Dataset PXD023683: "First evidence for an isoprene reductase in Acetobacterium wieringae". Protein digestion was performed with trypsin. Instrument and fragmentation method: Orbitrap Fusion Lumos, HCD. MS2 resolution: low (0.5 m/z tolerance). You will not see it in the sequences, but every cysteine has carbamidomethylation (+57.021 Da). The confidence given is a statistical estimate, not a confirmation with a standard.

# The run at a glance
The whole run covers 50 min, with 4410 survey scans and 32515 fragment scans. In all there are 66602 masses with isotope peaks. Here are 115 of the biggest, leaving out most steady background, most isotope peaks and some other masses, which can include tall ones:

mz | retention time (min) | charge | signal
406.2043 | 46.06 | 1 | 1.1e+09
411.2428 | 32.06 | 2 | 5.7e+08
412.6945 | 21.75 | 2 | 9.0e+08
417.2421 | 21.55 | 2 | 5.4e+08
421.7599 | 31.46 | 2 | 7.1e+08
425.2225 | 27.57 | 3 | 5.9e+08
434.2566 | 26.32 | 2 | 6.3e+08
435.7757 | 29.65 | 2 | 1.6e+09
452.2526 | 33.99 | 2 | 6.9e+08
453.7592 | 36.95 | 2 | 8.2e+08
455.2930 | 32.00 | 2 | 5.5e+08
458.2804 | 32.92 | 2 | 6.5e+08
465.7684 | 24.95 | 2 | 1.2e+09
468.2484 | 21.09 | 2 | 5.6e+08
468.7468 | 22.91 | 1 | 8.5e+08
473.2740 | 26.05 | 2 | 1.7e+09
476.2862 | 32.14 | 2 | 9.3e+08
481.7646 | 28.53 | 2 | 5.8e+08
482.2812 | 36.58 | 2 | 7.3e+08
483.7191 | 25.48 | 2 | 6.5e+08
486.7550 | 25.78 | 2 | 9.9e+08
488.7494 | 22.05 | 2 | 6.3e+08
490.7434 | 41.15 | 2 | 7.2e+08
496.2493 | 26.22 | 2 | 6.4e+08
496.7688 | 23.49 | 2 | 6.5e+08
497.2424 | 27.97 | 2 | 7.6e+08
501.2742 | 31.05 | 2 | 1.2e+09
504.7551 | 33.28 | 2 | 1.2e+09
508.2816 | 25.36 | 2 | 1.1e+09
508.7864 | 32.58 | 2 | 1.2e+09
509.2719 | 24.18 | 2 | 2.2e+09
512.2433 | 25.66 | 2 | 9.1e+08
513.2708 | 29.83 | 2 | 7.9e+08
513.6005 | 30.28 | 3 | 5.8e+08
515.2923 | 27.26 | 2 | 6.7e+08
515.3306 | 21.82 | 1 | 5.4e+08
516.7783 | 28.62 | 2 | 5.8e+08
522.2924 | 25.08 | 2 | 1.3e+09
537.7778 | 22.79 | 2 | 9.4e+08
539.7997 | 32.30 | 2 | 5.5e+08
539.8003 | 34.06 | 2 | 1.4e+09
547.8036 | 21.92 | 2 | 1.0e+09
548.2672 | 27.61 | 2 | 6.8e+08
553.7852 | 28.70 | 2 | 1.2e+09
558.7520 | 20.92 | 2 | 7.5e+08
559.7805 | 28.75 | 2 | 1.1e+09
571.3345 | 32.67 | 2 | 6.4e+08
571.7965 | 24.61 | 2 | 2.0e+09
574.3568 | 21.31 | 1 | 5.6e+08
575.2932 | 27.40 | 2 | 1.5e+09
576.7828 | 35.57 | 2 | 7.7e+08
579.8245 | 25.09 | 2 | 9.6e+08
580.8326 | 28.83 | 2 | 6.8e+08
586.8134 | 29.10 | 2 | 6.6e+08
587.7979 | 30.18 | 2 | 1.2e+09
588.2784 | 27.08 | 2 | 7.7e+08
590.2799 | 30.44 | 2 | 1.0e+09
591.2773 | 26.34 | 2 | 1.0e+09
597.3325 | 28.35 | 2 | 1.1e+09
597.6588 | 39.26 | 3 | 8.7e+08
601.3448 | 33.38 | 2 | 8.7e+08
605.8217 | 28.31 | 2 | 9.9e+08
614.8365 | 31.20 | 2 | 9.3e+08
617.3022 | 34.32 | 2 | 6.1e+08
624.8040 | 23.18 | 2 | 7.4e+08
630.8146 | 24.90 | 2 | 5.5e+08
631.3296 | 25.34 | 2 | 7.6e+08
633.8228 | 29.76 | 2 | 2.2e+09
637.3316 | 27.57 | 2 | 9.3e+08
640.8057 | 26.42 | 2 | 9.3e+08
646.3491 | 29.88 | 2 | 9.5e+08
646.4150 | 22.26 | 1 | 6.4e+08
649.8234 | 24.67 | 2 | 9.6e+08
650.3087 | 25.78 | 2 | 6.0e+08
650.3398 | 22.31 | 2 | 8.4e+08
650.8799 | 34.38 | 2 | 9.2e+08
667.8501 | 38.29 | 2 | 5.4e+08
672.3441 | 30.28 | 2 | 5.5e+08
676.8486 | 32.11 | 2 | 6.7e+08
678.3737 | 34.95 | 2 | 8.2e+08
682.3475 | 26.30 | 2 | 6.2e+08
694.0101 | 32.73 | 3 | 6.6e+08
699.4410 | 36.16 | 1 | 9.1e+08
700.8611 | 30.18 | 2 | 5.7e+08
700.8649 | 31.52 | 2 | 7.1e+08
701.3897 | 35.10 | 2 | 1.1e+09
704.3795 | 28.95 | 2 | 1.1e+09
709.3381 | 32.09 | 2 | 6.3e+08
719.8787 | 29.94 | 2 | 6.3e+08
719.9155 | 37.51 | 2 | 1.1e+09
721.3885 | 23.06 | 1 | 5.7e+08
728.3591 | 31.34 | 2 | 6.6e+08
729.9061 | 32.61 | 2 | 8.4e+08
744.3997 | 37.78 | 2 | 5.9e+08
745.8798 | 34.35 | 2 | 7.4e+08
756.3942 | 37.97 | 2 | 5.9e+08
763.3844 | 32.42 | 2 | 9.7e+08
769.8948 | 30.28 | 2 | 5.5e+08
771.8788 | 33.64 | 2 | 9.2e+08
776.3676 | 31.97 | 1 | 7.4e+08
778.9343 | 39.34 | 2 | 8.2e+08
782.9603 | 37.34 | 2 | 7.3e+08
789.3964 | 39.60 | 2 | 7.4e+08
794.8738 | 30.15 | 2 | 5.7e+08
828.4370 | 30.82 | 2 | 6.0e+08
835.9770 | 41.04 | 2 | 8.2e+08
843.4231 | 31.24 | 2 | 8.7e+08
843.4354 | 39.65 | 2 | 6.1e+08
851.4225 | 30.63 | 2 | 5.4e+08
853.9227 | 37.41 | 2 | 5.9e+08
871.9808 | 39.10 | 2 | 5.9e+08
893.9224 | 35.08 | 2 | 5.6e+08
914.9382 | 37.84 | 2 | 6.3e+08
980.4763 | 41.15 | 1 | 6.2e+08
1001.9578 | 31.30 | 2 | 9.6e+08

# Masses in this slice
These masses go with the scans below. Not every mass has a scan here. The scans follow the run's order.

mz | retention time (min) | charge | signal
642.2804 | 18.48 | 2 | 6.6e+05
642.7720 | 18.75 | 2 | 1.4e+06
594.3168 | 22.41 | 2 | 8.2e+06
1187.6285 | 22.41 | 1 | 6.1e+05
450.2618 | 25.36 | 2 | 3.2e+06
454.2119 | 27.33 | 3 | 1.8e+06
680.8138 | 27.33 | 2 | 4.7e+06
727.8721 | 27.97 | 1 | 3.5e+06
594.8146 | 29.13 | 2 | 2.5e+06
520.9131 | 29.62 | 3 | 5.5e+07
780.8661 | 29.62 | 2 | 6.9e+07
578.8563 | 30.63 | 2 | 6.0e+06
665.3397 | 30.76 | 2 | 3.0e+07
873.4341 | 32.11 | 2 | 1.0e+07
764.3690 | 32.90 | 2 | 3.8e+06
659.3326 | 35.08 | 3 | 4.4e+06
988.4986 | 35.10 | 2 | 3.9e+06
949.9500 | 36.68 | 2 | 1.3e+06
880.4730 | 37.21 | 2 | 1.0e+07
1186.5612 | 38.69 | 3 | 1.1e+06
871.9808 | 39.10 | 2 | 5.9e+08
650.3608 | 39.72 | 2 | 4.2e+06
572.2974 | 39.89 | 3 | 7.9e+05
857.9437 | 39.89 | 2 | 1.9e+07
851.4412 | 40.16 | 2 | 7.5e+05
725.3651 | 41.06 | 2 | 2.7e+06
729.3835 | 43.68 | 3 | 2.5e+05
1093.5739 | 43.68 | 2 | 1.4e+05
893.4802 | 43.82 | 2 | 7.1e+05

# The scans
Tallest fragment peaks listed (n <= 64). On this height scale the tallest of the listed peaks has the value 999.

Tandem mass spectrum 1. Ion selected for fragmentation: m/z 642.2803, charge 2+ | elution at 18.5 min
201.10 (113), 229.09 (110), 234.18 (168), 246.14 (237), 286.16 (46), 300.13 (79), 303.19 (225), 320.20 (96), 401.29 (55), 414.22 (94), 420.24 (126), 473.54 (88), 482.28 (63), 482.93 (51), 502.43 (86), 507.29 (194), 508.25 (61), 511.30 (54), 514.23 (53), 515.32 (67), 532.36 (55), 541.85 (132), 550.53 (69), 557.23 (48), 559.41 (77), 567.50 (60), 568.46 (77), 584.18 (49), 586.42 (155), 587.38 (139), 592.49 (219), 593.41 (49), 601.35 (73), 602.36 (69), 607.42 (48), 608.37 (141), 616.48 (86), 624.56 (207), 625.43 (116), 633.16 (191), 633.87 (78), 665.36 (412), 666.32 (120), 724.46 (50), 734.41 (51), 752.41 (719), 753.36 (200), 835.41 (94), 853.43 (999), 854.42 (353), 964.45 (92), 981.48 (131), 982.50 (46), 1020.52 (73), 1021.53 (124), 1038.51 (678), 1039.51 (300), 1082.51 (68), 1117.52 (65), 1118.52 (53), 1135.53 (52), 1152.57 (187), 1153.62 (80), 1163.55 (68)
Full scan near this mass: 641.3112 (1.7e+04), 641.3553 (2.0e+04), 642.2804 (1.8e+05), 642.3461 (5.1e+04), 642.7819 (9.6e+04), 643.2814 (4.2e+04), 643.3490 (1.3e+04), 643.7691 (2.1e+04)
Top candidate: MNGQTSGTSGESK, probability 0.99
Ion assignments:
mz,ion
853.43,y9
752.41,y8
1038.51,y11
665.36,y7
854.42,y9 isotope
1039.51,y11 isotope
246.14,b2
303.19,b3
753.36,y8 isotope
507.29,y5
633.16,precursor-H2O++
1152.57,y12
234.18,y2
608.37,y6
981.48,y10
420.24,y4
1021.53,y11-NH3
666.32,y7 isotope
229.09,b2-NH3
835.41,y9-H2O
414.22,b4-NH3
964.45,y10-NH3
1153.62,y12 isotope
1020.52,y11-H2O
601.35,b6-H2O
515.32,b5-NH3
482.28,y10-H2O++
508.25,y5 isotope
532.36,b5
514.23,b5-H2O
1135.53,y12-NH3
734.41,y8-H2O
982.50,y10 isotope
286.16,b3-NH3

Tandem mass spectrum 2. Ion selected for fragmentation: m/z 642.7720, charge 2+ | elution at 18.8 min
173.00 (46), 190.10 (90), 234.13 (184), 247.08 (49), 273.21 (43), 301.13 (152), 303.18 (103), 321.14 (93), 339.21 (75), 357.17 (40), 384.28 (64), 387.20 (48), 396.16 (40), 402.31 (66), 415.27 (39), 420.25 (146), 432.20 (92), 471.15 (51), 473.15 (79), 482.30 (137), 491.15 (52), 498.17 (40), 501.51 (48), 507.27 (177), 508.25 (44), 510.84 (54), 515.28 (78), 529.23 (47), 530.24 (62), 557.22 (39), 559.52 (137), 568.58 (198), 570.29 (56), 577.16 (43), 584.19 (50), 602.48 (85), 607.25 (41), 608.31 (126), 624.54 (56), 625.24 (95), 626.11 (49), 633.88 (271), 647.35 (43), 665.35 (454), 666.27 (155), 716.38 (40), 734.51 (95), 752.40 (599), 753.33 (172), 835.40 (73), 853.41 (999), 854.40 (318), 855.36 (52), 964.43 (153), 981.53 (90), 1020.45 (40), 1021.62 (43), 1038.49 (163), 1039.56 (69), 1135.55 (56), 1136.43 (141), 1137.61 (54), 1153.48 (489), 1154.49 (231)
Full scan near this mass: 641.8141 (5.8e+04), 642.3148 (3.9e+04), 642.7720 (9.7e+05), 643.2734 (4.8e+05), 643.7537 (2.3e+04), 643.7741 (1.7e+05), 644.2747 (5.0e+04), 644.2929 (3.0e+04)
Relative to scan 1, this peptide measures about 0.98 Da heavier. Recurring here: that scan's y4, y5, y6, y7, y8, y9, y10 and y11.
Top candidate: MN[+0.9840]GQTSGTSGESK, probability 0.99
Ion assignments:
mz,ion
853.41,y9
752.40,y8
1153.48,y12
665.35,y7
854.40,y9 isotope
633.88,precursor-H2O++
1154.49,y12 isotope
234.13,y2
507.27,y5
753.33,y8 isotope
1038.49,y11
666.27,y7 isotope
964.43,y10-NH3
420.25,y4
1136.43,y12-NH3
482.30,y10-H2O++
608.31,y6
432.20,b4
981.53,y10
515.28,b5-H2O
835.40,y9-H2O
1039.56,y11 isotope
402.31,y4-H2O
1135.55,y12-H2O
1137.61,y12-NH3 isotope
247.08,b2
508.25,y5 isotope
647.35,y7-H2O
1020.45,y11-H2O
415.27,b4-NH3

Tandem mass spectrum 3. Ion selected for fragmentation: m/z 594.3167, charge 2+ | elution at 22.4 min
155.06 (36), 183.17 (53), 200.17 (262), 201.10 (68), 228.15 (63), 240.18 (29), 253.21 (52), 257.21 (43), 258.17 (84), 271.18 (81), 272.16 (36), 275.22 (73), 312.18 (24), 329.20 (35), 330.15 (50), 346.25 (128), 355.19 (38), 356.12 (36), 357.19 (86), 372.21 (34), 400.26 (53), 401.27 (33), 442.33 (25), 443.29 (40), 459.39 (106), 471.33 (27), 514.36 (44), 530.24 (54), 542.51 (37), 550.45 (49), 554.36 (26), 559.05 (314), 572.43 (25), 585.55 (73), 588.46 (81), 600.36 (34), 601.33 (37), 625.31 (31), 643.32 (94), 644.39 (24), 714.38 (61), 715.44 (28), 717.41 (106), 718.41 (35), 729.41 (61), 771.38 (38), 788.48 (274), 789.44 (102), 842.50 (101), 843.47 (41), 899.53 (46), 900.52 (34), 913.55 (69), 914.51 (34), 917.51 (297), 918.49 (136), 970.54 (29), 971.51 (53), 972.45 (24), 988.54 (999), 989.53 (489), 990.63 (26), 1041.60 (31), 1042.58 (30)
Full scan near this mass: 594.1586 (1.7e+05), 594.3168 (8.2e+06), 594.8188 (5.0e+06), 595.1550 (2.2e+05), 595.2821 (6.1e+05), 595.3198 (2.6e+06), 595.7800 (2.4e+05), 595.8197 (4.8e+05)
Top candidate: AKAEAEELAQK, probability 0.99
Ion assignments:
mz,ion
988.54,y9
989.53,y9 isotope
559.05,y10++
917.51,y8
788.48,y7
200.17,b2
918.49,y8 isotope
346.25,y3
717.41,y6
459.39,y4
789.44,y7 isotope
842.50,b8
258.17,y2-NH3
271.18,b3
588.46,y5
275.22,y2
913.55,b9
729.41,b7
183.17,b2-NH3
400.26,b4
971.51,y9-NH3
253.21,b3-H2O
899.53,y8-H2O
257.21,y2-H2O
843.47,b8 isotope
443.29,a5
329.20,y3-NH3
718.41,y6 isotope
914.51,b9 isotope
600.36,b6
372.21,a4
1041.60,b10
970.54,y9-H2O
471.33,b5
442.33,y4-NH3
972.45,y9-NH3 isotope

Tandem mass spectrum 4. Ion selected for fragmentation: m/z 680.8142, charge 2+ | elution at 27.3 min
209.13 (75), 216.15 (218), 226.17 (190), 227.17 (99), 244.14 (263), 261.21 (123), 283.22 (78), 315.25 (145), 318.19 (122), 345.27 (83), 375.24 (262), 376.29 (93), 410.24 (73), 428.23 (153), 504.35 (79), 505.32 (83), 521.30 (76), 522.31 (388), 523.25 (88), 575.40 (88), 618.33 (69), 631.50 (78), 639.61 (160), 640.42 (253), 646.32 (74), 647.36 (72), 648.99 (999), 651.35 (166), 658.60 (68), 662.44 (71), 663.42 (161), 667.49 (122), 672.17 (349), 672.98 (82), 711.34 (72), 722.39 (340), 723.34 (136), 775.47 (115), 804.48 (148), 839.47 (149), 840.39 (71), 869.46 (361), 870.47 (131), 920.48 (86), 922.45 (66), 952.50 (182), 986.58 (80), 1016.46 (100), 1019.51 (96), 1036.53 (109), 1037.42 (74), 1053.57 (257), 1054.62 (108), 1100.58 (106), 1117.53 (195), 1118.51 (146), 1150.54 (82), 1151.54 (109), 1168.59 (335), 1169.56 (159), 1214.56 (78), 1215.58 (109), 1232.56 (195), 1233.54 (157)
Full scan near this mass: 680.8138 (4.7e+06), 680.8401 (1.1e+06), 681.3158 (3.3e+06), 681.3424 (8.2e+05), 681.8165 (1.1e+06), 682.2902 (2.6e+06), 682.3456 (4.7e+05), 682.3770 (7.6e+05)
Top candidate: KDTM[+15.9949]FAEFGGNK, probability 0.99
Ion assignments:
mz,ion
522.31,y5
869.46,y8
672.17,precursor-H2O++
722.39,y7
244.14,b2
375.24,y4
216.15,a2
1232.56,y11
1117.53,y10
226.17,b2-H2O
651.35,y6
1233.54,y11 isotope
839.47,b7
1118.51,y10 isotope
723.34,y7 isotope
870.47,y8 isotope
261.21,y2
318.19,y3
1215.58,y11-NH3
1100.58,b10
1016.46,y9
376.29,y4 isotope
523.25,y5 isotope
345.27,b3
505.32,y5-NH3
986.58,b8
504.35,y5-H2O
840.39,b7 isotope

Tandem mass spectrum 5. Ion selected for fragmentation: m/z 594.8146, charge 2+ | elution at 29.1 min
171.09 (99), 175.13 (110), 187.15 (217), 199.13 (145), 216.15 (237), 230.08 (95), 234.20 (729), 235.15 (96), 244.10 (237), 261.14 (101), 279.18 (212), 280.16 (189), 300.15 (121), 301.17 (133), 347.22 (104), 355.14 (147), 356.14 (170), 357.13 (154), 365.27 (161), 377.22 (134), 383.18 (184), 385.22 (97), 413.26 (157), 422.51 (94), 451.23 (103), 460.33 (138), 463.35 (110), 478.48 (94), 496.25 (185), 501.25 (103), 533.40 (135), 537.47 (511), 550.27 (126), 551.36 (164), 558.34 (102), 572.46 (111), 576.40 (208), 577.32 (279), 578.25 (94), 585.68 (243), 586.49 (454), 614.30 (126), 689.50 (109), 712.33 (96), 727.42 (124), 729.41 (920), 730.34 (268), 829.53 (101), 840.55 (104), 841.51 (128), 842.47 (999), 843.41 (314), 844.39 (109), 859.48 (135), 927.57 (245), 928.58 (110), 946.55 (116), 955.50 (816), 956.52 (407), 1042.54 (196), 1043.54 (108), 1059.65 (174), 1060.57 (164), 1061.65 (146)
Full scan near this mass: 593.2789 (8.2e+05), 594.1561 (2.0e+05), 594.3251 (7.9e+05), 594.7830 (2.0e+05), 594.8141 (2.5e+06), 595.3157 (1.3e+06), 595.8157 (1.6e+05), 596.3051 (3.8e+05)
Top candidate: N[+0.9840]GGDRIDIISK, probability 0.98
Ion assignments:
mz,ion
842.47,b8
729.41,b7
955.50,b9
234.20,y2
537.47,y10++
956.52,b9 isotope
843.41,b8 isotope
730.34,b7 isotope
927.57,a9
216.15,y2-H2O
1042.54,b10
460.33,y4
614.30,b6
1043.54,b10 isotope
347.22,y3
501.25,b5
558.34,y5-NH3
712.33,b7-NH3
230.08,b3

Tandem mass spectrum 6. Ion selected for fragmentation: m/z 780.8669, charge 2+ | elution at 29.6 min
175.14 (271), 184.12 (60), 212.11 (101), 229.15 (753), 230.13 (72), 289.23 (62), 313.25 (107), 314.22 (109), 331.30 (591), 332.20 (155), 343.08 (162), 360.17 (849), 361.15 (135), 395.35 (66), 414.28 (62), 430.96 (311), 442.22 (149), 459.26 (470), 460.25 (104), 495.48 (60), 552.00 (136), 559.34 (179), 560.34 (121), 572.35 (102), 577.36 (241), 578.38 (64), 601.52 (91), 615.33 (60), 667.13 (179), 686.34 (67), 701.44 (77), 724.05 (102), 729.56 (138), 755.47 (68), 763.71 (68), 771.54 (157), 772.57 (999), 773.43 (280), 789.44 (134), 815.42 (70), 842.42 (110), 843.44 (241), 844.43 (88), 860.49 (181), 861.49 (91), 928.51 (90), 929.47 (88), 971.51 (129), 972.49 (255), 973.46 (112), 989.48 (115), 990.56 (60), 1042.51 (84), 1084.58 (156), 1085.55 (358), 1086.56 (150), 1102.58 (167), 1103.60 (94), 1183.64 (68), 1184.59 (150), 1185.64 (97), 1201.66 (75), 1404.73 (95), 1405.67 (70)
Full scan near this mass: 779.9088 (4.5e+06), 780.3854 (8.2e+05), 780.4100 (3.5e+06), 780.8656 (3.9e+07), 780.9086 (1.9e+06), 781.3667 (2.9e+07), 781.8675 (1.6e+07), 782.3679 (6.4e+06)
Top candidate: NNMVIEAPDMDRR, probability 0.99
Ion assignments:
mz,ion
360.17,b3
229.15,b2
331.30,y2
459.26,b4
1085.55,y9-NH3
430.96,y7++
175.14,y1
972.49,y8-NH3
577.36,y4
843.44,y7-NH3
860.49,y7
559.34,y4-H2O
667.13,y11++
1102.58,y9
343.08,b3-NH3
1084.58,y9-H2O
1086.56,y9-NH3 isotope
1184.59,y10-NH3
442.22,b4-NH3
552.00,y9++
361.15,b3 isotope
789.44,y6
971.51,y8-H2O
989.48,y8
973.46,y8-NH3 isotope
842.42,y7-H2O
314.22,y2-NH3
313.25,y2-H2O
460.25,b4 isotope
572.35,b5
724.05,y12++
212.11,b2-NH3
1185.64,y10-NH3 isotope
1103.60,y9 isotope
601.52,y10++
861.49,y7 isotope
844.43,y7-NH3 isotope
701.44,b6
1201.66,y10
755.47,b7-NH3
1183.64,y10-H2O
395.35,y6++
578.38,y4 isotope
495.48,y8++
990.56,y8 isotope

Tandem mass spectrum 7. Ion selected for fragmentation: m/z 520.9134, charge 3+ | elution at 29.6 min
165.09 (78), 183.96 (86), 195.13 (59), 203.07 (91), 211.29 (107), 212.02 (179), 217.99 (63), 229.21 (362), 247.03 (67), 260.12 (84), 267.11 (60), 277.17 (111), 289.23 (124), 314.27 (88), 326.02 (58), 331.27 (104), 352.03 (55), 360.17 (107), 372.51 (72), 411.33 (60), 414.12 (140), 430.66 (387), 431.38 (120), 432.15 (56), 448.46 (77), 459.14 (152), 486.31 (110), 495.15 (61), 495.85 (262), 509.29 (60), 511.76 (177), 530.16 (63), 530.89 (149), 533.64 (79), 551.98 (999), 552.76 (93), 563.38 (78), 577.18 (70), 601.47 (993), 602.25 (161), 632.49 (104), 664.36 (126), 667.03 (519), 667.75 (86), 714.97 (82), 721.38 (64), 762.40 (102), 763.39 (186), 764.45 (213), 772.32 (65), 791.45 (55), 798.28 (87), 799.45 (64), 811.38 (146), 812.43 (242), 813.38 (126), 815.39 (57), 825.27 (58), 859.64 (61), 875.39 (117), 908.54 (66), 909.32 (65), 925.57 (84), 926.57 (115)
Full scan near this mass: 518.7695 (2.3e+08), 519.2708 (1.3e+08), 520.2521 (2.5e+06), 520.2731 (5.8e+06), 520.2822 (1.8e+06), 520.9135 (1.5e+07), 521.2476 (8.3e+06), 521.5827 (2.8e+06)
Same neutral mass as scan 6, at another charge and at about the same time. Recurring here: scan 6's b3, b4, y2, y4, y7++, y9++, y10++ and y11++.
Top candidate: NNMVIEAPDMDRR, probability 0.99
Ion assignments:
mz,ion
551.98,y9++
601.47,y10++
667.03,y11++
430.66,y7++
229.21,b2
212.02,b2-NH3
459.14,b4
289.23,y4++
360.17,b3
331.27,y2
314.27,y2-NH3
714.97,y12-H2O++
577.18,y4

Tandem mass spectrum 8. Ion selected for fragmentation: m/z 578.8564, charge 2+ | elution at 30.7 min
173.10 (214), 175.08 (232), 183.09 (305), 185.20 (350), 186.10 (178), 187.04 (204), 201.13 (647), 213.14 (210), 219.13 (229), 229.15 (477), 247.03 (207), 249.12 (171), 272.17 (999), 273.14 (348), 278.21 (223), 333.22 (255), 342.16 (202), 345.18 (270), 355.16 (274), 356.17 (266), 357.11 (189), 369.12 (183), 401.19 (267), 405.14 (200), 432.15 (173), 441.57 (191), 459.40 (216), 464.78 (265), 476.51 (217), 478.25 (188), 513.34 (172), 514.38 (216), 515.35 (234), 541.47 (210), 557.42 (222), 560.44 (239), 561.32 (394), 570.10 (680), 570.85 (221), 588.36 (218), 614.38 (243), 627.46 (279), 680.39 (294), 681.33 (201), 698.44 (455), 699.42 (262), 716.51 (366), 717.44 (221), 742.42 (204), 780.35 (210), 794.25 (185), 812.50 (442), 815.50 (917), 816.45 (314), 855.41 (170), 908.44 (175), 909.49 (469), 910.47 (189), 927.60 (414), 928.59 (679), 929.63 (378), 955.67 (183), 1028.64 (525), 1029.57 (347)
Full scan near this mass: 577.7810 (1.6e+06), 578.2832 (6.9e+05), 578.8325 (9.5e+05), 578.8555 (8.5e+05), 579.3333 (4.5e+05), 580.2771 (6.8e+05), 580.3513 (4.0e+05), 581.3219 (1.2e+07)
Top candidate: KTDNAIIIIR, probability 0.99
Ion assignments:
mz,ion
570.10,precursor-H2O++
1028.64,y9
698.44,y6
812.50,y7
927.60,y8
1029.57,y9 isotope
627.46,y5
345.18,b3
401.19,y3
699.42,y6 isotope
175.08,y1
514.38,y4
213.14,b2-NH3

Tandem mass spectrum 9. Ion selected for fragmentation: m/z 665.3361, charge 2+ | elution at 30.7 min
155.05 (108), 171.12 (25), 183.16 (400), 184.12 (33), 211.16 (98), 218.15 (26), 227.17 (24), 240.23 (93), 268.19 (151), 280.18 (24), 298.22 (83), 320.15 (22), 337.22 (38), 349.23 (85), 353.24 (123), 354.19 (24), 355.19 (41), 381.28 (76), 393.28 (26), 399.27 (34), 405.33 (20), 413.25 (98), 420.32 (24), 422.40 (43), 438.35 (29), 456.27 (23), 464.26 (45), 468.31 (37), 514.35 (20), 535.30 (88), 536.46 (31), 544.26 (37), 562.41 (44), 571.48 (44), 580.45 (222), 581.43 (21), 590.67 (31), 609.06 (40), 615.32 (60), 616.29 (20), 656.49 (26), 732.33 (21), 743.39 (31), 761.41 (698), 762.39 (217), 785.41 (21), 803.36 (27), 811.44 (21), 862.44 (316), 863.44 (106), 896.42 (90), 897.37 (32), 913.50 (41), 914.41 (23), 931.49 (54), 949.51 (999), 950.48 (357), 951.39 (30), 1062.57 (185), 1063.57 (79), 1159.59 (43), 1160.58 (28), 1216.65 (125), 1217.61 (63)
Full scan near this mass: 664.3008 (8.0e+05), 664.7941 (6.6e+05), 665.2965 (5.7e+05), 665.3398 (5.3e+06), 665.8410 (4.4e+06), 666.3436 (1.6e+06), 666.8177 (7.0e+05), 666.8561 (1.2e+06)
Top candidate: IGPISTPEADMAK, probability 0.90
Ion assignments:
mz,ion
949.51,y9
761.41,y7
950.48,y9 isotope
862.44,y8
580.45,y11++
762.39,y7 isotope
1062.57,y10
268.19,b3
1216.65,y12
353.24,a4
863.44,y8 isotope
240.23,a3
535.30,y5
349.23,y3
1063.57,y10 isotope
381.28,b4
1217.61,y12 isotope
931.49,y9-H2O
464.26,y4
1159.59,y11
468.31,b5
743.39,y7-H2O
536.46,y5 isotope
1160.58,y11 isotope
218.15,y2
656.49,precursor-H2O++
171.12,b2

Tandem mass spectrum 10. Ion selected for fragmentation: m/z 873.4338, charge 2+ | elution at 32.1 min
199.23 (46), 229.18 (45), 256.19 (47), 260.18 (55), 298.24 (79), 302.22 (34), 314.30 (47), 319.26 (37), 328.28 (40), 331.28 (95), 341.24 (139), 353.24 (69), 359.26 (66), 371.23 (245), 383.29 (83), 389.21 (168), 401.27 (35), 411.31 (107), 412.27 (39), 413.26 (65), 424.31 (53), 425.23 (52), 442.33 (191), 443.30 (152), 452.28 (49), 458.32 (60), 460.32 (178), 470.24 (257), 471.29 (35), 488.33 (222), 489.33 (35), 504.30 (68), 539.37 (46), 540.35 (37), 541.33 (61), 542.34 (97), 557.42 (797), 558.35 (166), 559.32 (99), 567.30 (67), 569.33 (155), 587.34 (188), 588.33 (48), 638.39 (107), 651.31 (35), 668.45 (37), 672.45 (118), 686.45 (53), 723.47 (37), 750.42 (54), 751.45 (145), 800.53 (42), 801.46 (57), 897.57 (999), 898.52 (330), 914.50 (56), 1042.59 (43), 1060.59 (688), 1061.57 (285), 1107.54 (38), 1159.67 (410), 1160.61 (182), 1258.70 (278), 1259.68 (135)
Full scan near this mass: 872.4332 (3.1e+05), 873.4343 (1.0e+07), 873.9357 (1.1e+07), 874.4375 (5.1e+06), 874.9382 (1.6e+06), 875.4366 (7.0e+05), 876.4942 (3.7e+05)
Top candidate: EGSDVVVYPQDPEALK, probability 0.99
Ion assignments:
mz,ion
897.57,y8
557.42,y5
1060.59,y9
1159.67,y10
898.52,y8 isotope
1061.57,y9 isotope
1258.70,y11
470.24,b5-H2O
371.23,b4-H2O
488.33,b5
442.33,y4-H2O
587.34,b6
1160.61,y10 isotope
460.32,y4
389.21,b4
558.35,y5 isotope
569.33,b6-H2O
1259.68,y11 isotope
672.45,y6
331.28,y3
260.18,y2
686.45,b7
588.33,b6 isotope
256.19,b3-H2O
314.30,y3-NH3
539.37,y5-H2O
1042.59,y9-H2O
800.53,y7
668.45,b7-H2O
489.33,b5 isotope

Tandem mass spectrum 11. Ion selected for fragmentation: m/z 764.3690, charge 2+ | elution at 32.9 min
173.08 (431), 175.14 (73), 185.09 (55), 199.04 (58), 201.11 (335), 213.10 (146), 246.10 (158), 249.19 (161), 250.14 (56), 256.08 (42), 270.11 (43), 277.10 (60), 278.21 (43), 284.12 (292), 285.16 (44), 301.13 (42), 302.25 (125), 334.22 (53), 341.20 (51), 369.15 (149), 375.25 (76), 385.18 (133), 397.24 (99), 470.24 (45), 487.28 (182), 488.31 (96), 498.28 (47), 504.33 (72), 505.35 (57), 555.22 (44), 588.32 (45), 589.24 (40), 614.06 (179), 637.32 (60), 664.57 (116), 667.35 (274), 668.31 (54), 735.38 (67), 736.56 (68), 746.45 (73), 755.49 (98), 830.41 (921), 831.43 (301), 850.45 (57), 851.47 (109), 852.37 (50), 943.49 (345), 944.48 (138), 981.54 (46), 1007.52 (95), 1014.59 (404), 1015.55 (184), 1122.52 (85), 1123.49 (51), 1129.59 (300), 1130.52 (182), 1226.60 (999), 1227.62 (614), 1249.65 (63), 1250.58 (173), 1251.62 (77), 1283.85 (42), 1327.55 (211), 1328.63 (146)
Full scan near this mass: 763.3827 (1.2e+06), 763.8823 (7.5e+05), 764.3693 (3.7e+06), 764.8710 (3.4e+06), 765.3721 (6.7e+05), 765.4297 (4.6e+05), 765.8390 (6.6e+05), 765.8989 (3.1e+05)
Top candidate: SITPDAIYYEEAR, probability 0.99
Ion assignments:
mz,ion
1226.60,y10
830.41,y6
1227.62,y10 isotope
173.08,a2
1014.59,y8
943.49,y7
201.11,b2
831.43,y6 isotope
1129.59,y9
284.12,b3-H2O
667.35,y5
1327.55,y11
1015.55,y8 isotope
487.28,y4-NH3
1130.52,y9 isotope
614.06,y10++
246.10,y2
1328.63,y11 isotope
944.48,y7 isotope
302.25,b3
664.57,y11++
755.49,precursor-H2O++
1007.52,b9-NH3
375.25,y3
175.14,y1
504.33,y4
668.31,y5 isotope

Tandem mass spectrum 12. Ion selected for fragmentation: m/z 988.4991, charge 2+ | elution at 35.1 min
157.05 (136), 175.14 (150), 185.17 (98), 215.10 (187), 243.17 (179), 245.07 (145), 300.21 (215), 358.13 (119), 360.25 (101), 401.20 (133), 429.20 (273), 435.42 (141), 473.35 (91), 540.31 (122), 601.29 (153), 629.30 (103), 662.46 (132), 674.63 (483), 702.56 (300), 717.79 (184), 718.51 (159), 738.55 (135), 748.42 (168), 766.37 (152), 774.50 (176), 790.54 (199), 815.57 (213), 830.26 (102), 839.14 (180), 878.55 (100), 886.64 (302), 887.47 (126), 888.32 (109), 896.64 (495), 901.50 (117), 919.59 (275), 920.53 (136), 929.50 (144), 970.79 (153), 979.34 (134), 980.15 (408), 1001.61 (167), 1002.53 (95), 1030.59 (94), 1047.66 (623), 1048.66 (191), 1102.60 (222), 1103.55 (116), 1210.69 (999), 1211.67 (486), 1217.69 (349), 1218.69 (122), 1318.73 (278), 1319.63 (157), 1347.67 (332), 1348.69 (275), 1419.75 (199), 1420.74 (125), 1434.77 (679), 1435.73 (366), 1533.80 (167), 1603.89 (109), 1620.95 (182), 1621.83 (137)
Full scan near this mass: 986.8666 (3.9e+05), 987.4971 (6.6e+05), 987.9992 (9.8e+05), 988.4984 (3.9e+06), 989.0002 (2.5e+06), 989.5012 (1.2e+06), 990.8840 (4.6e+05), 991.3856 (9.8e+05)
Top candidate: EILSNTTDTDALTQLANR, probability 0.99
Ion assignments:
mz,ion
1217.69,y11
886.64,y8
702.56,y6
1318.73,y12
1102.60,y10
815.57,y7
1419.75,y13
215.10,a2
1620.95,y15
243.17,b2
1001.61,y9
1533.80,y14
1319.63,y12 isotope
601.29,y5
175.14,y1
1621.83,y15 isotope
887.47,y8 isotope
1420.74,y13 isotope
540.31,b5-NH3
1218.69,y11 isotope
1103.55,y10 isotope
360.25,y3
1002.53,y9 isotope
473.35,y4

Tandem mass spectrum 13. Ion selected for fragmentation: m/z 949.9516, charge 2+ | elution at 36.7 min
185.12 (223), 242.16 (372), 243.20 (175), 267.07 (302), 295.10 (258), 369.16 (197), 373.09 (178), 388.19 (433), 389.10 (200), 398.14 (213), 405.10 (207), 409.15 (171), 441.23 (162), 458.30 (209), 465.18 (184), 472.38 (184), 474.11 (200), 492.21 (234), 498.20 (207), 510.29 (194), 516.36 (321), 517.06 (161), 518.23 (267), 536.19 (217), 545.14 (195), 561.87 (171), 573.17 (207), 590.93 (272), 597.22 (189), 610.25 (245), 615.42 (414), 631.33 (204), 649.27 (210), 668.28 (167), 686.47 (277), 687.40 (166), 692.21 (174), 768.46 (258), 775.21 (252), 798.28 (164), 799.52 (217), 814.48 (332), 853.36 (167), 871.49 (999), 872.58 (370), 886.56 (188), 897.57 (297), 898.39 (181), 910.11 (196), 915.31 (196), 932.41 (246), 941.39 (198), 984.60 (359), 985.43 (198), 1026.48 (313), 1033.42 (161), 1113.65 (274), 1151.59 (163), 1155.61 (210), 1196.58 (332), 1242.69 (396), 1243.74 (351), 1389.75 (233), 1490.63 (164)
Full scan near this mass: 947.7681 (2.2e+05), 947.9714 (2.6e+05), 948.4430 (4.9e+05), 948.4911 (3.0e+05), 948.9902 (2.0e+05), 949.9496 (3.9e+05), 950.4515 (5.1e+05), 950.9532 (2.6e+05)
Top candidate: MYNTFEEIGQAVQSGPK, probability 0.99
Ion assignments:
mz,ion
871.49,y9
388.19,y4
615.42,y6
1242.69,y12
872.58,y9 isotope
984.60,y10
1243.74,y12 isotope
814.48,y8
1196.58,b10-NH3
516.36,y5
267.07,a2
686.47,y7
1113.65,y11
295.10,b2
492.21,b4-H2O
1389.75,y13
985.43,y10 isotope
915.31,b7
510.29,b4
409.15,b3

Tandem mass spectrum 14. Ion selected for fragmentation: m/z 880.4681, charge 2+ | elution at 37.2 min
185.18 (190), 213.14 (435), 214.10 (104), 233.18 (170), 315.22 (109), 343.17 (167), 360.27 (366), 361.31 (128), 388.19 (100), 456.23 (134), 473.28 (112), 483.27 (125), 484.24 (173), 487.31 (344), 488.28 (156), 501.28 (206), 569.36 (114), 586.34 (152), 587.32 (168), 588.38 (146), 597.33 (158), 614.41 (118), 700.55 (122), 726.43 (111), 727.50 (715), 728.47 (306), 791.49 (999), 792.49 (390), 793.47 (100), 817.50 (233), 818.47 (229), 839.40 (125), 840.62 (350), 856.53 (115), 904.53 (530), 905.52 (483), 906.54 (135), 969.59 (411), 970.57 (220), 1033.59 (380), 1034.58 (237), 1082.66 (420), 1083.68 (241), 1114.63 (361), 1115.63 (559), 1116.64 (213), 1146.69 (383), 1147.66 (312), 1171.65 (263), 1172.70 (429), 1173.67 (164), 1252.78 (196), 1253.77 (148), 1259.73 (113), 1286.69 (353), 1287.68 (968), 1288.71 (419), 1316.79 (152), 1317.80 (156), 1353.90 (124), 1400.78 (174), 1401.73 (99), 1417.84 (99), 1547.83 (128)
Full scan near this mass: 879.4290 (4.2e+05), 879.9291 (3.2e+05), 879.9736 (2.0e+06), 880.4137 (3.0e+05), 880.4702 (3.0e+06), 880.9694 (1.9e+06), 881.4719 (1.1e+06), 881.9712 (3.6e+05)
Top candidate: IN[+0.9840]NTGLLEIPM[+15.9949]GTTLR, probability 0.65; INN[+0.9840]TGLLEIPM[+15.9949]GTTLR, probability 0.25
The peaks do not settle the modification site.
Ion assignments (top candidate):
mz,ion
791.49,y7
727.50,b7
904.53,y8
969.59,b9
792.49,y7 isotope
1146.69,y10
1033.59,y9
1147.66,y10 isotope
728.47,b7 isotope
1034.58,y9 isotope
970.57,b9 isotope
501.28,b5
1400.78,y13-NH3
484.24,b5-NH3
343.17,b3
597.33,b6-NH3
1317.80,y12 isotope
1316.79,y12
586.34,a6
483.27,b5-H2O
839.40,b8-NH3
700.55,y13-H2O++
614.41,b6
856.53,b8
1259.73,y11
473.28,a5 or y4-NH3
315.22,a3
1401.73,y13-NH3 isotope
1417.84,y13

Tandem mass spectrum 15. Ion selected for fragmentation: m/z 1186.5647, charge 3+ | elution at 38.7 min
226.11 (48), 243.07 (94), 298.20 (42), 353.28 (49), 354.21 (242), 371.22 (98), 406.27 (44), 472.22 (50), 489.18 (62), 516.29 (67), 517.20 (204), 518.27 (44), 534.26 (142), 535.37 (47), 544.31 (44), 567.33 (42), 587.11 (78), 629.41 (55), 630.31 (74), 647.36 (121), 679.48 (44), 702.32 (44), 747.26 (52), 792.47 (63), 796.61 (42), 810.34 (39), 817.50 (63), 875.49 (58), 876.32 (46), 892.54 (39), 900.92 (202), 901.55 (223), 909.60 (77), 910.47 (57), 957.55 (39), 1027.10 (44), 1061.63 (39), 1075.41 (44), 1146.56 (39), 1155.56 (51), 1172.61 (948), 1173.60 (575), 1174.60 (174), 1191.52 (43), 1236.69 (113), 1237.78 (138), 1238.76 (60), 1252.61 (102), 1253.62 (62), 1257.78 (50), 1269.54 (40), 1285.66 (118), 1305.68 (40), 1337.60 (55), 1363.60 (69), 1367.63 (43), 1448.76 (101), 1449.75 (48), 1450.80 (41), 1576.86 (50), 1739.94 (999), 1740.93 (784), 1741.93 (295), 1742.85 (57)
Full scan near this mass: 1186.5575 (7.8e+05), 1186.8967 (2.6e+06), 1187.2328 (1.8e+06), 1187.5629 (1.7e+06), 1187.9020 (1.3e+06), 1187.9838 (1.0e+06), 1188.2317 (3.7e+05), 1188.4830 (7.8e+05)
Top candidate: unknown

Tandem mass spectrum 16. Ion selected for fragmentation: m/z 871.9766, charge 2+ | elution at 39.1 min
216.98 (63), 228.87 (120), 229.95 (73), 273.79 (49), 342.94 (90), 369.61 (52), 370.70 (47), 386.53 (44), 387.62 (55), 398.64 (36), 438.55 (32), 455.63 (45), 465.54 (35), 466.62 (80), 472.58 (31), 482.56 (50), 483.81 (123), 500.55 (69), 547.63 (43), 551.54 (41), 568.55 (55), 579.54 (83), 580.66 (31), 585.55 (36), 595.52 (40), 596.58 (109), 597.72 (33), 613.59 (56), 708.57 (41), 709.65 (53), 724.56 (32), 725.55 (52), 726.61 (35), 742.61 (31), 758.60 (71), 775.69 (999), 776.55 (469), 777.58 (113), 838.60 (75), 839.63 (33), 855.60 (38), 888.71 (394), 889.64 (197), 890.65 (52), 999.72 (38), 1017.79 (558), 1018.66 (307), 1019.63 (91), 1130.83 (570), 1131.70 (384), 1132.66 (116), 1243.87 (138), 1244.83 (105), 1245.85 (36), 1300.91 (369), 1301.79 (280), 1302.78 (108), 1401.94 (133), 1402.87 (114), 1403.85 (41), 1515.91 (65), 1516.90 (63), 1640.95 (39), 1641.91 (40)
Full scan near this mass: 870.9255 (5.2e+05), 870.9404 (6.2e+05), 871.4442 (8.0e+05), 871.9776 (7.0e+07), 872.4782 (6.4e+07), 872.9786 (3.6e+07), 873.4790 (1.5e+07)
Top candidate: INNTGLLEIPMGTTLR, probability 0.99
Ion assignments:
mz,ion
775.69,y7
1130.83,y10
1017.79,y9
776.55,y7 isotope
888.71,y8
1131.70,y10 isotope
1300.91,y12
1018.66,y9 isotope
1301.79,y12 isotope
889.64,y8 isotope
1243.87,y11
1401.94,y13
1402.87,y13 isotope
596.58,b6-NH3
1244.83,y11 isotope
838.60,b8-NH3
1515.91,y14
1516.90,y14 isotope
613.59,b6
709.65,b7-NH3
482.56,b5-H2O
547.63,y5
708.57,b7-H2O
595.52,b6-H2O
855.60,b8
999.72,y9-H2O
585.55,a6
726.61,b7
597.72,b6-NH3 isotope
839.63,b8-NH3 isotope

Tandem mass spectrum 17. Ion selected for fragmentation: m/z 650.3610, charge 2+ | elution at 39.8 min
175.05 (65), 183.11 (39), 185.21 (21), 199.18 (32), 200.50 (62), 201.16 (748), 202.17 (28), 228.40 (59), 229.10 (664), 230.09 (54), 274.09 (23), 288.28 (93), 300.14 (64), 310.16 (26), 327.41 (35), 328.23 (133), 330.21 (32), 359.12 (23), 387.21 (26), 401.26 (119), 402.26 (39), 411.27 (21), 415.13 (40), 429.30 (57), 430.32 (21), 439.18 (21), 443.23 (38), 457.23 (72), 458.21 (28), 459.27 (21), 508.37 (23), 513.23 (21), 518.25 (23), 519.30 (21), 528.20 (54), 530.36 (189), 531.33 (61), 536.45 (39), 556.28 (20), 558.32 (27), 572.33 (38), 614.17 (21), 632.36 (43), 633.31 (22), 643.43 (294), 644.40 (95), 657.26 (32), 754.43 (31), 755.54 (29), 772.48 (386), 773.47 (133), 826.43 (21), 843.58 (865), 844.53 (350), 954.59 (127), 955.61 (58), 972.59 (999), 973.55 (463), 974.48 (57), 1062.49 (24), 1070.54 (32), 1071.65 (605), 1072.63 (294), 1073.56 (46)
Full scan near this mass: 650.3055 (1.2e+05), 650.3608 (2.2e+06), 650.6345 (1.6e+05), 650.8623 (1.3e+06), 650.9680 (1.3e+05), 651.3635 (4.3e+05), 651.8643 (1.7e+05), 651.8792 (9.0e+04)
Top candidate: DIVEAEIEILR, probability 0.99
Ion assignments:
mz,ion
972.59,y8
843.58,y7
201.16,a2
229.10,b2
1071.65,y9
973.55,y8 isotope
772.48,y6
844.53,y7 isotope
1072.63,y9 isotope
643.43,y5
530.36,y4
328.23,b3
773.47,y6 isotope
954.59,y8-H2O
401.26,y3
644.40,y5 isotope
288.28,y2
457.23,b4
175.05,y1
300.14,a3
531.33,y4 isotope
429.30,a4
528.20,b5
402.26,y3 isotope
657.26,b6
754.43,y6-H2O
458.21,b4 isotope
310.16,b3-H2O
826.43,y7-NH3
439.18,b4-H2O
513.23,y4-NH3

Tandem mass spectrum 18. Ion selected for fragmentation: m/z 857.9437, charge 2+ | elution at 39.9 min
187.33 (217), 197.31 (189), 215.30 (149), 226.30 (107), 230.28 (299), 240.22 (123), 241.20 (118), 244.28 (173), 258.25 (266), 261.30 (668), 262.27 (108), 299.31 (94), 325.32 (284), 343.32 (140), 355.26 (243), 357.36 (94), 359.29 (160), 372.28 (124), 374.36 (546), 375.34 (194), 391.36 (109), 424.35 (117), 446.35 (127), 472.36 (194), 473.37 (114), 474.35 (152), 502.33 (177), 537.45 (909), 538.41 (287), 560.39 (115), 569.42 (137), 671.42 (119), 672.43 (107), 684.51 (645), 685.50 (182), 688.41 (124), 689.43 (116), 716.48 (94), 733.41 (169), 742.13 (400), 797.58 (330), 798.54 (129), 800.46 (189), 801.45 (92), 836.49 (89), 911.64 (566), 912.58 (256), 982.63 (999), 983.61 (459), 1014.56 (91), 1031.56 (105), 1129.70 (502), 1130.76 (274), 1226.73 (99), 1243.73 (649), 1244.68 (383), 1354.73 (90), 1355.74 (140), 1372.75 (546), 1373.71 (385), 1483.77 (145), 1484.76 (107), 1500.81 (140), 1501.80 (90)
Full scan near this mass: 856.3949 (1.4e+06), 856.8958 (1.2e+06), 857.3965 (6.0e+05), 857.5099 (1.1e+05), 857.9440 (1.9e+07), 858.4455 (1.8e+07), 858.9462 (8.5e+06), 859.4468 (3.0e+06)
Top candidate: LTQENFANLFYLNK, probability 0.99
Ion assignments:
mz,ion
982.63,y8
537.45,y4
261.30,y2
1243.73,y10
684.51,y5
911.64,y7
374.36,y3
1372.75,y11
1129.70,y9
983.61,y8 isotope
742.13,y12-H2O++
1373.71,y11 isotope
1244.68,y10 isotope
797.58,y6
538.41,y4 isotope
325.32,b3-H2O
1130.76,y9 isotope
912.58,y7 isotope
187.33,a2
472.36,b4
375.34,y3 isotope
197.31,b2-H2O
685.50,y5 isotope
244.28,y2-NH3
733.41,b6
215.30,b2
1355.74,y11-NH3
1500.81,y12
343.32,b3
569.42,b5-NH3
798.54,y6 isotope
1031.56,b9
1226.73,y10-NH3
716.48,b6-NH3
357.36,y3-NH3
1014.56,b9-NH3
1501.80,y12 isotope

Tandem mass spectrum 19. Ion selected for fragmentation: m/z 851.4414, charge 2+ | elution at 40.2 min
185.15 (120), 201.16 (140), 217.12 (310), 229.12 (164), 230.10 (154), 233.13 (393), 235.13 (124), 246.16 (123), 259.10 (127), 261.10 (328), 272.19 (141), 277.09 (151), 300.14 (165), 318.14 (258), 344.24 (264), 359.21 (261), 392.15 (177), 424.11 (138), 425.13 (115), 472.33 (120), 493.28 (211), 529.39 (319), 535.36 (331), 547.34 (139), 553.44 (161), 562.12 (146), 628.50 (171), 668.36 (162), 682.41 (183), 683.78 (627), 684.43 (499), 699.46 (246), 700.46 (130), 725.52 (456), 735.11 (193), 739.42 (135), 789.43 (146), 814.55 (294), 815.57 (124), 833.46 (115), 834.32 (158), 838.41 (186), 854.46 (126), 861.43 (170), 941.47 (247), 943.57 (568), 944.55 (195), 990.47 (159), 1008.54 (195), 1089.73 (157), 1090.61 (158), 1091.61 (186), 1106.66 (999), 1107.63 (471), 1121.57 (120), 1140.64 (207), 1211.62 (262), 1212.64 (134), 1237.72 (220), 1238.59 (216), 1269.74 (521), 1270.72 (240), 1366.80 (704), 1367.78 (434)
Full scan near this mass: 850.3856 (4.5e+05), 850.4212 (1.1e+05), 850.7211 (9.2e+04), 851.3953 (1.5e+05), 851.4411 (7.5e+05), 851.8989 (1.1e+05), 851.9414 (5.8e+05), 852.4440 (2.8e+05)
Top candidate: FSTPYYEDAVGLLVK, probability 0.99
Ion assignments:
mz,ion
1106.66,y10
1366.80,y12
683.78,y12++
943.57,y9
1269.74,y11
1107.63,y10 isotope
725.52,y13-H2O++
1367.78,y12 isotope
529.39,y5
217.12,b2-H2O
814.55,y8
359.21,y3
318.14,b3-H2O
699.46,y7
1270.72,y11 isotope
944.55,y9 isotope
628.50,y6
700.46,y7 isotope
815.57,y8 isotope
235.13,b2
246.16,y2
472.33,y4

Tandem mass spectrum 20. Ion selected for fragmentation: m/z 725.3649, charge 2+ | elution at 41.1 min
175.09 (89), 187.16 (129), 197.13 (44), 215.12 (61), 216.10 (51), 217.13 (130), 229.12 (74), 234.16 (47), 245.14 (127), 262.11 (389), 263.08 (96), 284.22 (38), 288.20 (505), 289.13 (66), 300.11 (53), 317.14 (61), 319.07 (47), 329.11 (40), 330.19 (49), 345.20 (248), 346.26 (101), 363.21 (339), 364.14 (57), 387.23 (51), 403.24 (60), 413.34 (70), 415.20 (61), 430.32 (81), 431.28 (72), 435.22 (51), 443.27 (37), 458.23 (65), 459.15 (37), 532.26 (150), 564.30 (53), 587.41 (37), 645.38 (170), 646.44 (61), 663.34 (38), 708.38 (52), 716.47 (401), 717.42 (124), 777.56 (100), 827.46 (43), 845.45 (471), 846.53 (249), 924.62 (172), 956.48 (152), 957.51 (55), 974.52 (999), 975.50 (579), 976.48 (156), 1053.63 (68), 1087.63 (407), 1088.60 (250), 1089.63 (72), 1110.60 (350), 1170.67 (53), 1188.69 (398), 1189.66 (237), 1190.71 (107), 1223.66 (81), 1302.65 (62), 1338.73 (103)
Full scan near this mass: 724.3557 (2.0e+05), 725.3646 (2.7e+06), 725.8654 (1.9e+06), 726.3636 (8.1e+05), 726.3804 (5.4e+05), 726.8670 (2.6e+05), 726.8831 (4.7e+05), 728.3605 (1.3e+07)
Top candidate: FNTIEEALEDLR, probability 0.99
Ion assignments:
mz,ion
974.52,y8
975.50,y8 isotope
288.20,y2
845.45,y7
1087.63,y9
1188.69,y10
262.11,b2
363.21,b3
1088.60,y9 isotope
846.53,y7 isotope
345.20,b3-H2O
1189.66,y10 isotope
645.38,y5
956.48,y8-H2O
532.26,y4
245.14,b2-NH3
175.09,y1
458.23,b4-H2O
1302.65,y11
646.44,y5 isotope
403.24,y3
364.14,b3 isotope
1170.67,y10-H2O
234.16,a2
827.46,y7-H2O
587.41,b5-H2O

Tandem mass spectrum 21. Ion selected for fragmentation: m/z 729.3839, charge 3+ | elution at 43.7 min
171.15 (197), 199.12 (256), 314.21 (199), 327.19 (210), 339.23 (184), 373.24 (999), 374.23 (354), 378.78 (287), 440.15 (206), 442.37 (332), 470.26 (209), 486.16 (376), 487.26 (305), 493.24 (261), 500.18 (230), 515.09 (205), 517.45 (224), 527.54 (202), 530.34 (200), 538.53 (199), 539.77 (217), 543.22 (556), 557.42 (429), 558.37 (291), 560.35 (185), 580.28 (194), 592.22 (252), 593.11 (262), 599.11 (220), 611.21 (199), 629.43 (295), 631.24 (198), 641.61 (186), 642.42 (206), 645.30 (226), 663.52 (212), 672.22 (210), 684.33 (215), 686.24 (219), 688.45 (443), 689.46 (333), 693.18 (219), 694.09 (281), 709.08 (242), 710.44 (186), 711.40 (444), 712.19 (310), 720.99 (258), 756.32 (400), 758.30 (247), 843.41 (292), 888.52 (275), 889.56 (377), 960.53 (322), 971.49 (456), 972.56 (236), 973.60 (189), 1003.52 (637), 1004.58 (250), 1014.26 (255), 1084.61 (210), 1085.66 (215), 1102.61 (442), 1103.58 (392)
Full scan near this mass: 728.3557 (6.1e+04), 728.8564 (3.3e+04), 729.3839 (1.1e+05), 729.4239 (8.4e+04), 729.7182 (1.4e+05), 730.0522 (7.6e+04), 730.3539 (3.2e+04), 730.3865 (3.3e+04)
Top candidate: VVQSQSVDQIVDSIMALPEK, probability 0.99
Ion assignments:
mz,ion
373.24,y3
1003.52,y9
543.22,b10++
971.49,b9
711.40,b7-NH3
688.45,y6
1102.61,y10
557.42,y5
1103.58,y10 isotope
374.23,y3 isotope
629.43,b6
843.41,b8
888.52,y8
199.12,b2
1004.58,y9 isotope
972.56,b9 isotope
684.33,b13-H2O++
327.19,b3
1084.61,b10
171.15,a2
710.44,b7-H2O

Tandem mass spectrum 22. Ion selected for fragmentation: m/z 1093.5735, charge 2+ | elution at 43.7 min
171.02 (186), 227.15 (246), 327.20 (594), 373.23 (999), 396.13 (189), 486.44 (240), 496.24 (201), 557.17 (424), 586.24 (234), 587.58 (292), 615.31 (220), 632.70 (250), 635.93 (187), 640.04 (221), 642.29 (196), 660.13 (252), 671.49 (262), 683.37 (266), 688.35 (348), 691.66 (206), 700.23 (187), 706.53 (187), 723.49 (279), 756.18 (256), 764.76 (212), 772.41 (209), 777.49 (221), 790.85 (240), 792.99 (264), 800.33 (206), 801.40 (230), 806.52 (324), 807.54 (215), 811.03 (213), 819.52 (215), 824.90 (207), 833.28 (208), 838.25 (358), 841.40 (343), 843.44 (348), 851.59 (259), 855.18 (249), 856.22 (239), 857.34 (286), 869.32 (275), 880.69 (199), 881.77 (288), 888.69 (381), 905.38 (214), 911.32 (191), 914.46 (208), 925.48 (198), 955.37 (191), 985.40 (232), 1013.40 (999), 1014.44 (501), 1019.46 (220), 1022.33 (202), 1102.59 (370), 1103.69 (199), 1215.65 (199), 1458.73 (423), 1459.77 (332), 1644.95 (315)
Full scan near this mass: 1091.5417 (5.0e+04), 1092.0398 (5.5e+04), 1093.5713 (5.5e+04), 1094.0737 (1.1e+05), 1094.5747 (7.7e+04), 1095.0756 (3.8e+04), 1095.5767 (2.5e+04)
Same neutral mass as scan 21, at another charge and at about the same time. The peaks in common include scan 21's b3, b8, y3, y5, y6, y8 and y10.
Top candidate: VVQSQSVDQIVDSIMALPEK, probability 0.99
Ion assignments:
mz,ion
373.23,y3
327.20,b3
557.17,y5
1458.73,y13
888.69,y8
1102.59,y10
843.44,b8
688.35,y6
1459.77,y13 isotope
1644.95,y15
486.44,y4
801.40,y7
1215.65,y11
1103.69,y10 isotope
171.02,a2

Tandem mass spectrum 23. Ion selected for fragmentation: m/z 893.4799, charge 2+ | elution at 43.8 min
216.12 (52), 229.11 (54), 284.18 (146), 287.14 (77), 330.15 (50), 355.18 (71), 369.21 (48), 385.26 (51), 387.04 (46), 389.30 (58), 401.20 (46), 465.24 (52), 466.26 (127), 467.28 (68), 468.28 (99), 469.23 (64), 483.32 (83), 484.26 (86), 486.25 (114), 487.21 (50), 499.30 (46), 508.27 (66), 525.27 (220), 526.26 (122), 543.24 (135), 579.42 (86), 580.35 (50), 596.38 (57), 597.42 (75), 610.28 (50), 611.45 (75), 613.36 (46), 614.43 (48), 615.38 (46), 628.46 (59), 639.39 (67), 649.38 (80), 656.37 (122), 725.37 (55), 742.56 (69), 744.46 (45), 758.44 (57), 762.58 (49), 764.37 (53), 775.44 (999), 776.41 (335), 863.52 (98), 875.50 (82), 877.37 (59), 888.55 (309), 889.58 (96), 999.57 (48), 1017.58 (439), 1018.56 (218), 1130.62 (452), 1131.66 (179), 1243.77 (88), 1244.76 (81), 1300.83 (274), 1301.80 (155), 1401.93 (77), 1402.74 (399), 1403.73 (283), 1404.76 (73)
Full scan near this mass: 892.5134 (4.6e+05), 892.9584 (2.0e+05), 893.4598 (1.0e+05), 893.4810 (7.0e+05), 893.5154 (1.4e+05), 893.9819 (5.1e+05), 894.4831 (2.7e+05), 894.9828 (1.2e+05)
Compared with scan 16, this peptide measures about 43.01 Da heavier. Recurring here: that scan's y7, y8, y9, y10, y11, y12 and y13. Moved by the same mass: that scan's b6 to 656.37.
Top candidate: [+43.0058]-INNTGLLEIPMGTTLR, probability 0.80
Ion assignments:
mz,ion
775.44,y7
1130.62,y10
1017.58,y9
776.41,y7 isotope
888.55,y8
1300.83,y12
525.27,b5-H2O
1018.56,y9 isotope
1131.66,y10 isotope
1301.80,y12 isotope
543.24,b5
656.37,b6
486.25,b4
468.28,b4-H2O
889.58,y8 isotope
1243.77,y11
1244.76,y11 isotope
1401.93,y13
639.39,b6-NH3
628.46,a6
389.30,y3
385.26,b3
487.21,b4 isotope
999.57,y9-H2O

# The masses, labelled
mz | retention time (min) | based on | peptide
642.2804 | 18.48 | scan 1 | MNGQTSGTSGESK
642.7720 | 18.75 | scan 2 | MN[+0.9840]GQTSGTSGESK
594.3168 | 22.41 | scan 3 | AKAEAEELAQK
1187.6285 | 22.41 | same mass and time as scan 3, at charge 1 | AKAEAEELAQK
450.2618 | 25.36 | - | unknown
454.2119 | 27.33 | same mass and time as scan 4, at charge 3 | KDTM[+15.9949]FAEFGGNK
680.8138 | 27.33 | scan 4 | KDTM[+15.9949]FAEFGGNK
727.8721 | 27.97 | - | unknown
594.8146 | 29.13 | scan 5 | N[+0.9840]GGDRIDIISK
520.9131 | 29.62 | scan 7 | NNMVIEAPDMDRR
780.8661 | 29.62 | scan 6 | NNMVIEAPDMDRR
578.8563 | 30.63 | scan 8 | KTDNAIIIIR
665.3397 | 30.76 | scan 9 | IGPISTPEADMAK
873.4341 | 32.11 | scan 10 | EGSDVVVYPQDPEALK
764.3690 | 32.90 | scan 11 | SITPDAIYYEEAR
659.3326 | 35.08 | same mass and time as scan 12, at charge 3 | EILSNTTDTDALTQLANR
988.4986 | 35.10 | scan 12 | EILSNTTDTDALTQLANR
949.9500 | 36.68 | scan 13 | MYNTFEEIGQAVQSGPK
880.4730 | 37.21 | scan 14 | IN[+0.9840]NTGLLEIPM[+15.9949]GTTLR (site uncertain)
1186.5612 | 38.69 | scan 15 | unknown
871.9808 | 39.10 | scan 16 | INNTGLLEIPMGTTLR
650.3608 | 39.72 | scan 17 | DIVEAEIEILR
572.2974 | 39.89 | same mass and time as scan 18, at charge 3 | LTQENFANLFYLNK
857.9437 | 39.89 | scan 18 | LTQENFANLFYLNK
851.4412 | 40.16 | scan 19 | FSTPYYEDAVGLLVK
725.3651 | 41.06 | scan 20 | FNTIEEALEDLR
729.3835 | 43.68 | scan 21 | VVQSQSVDQIVDSIMALPEK
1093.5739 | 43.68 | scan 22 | VVQSQSVDQIVDSIMALPEK
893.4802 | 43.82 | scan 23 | [+43.0058]-INNTGLLEIPMGTTLR (uncertain)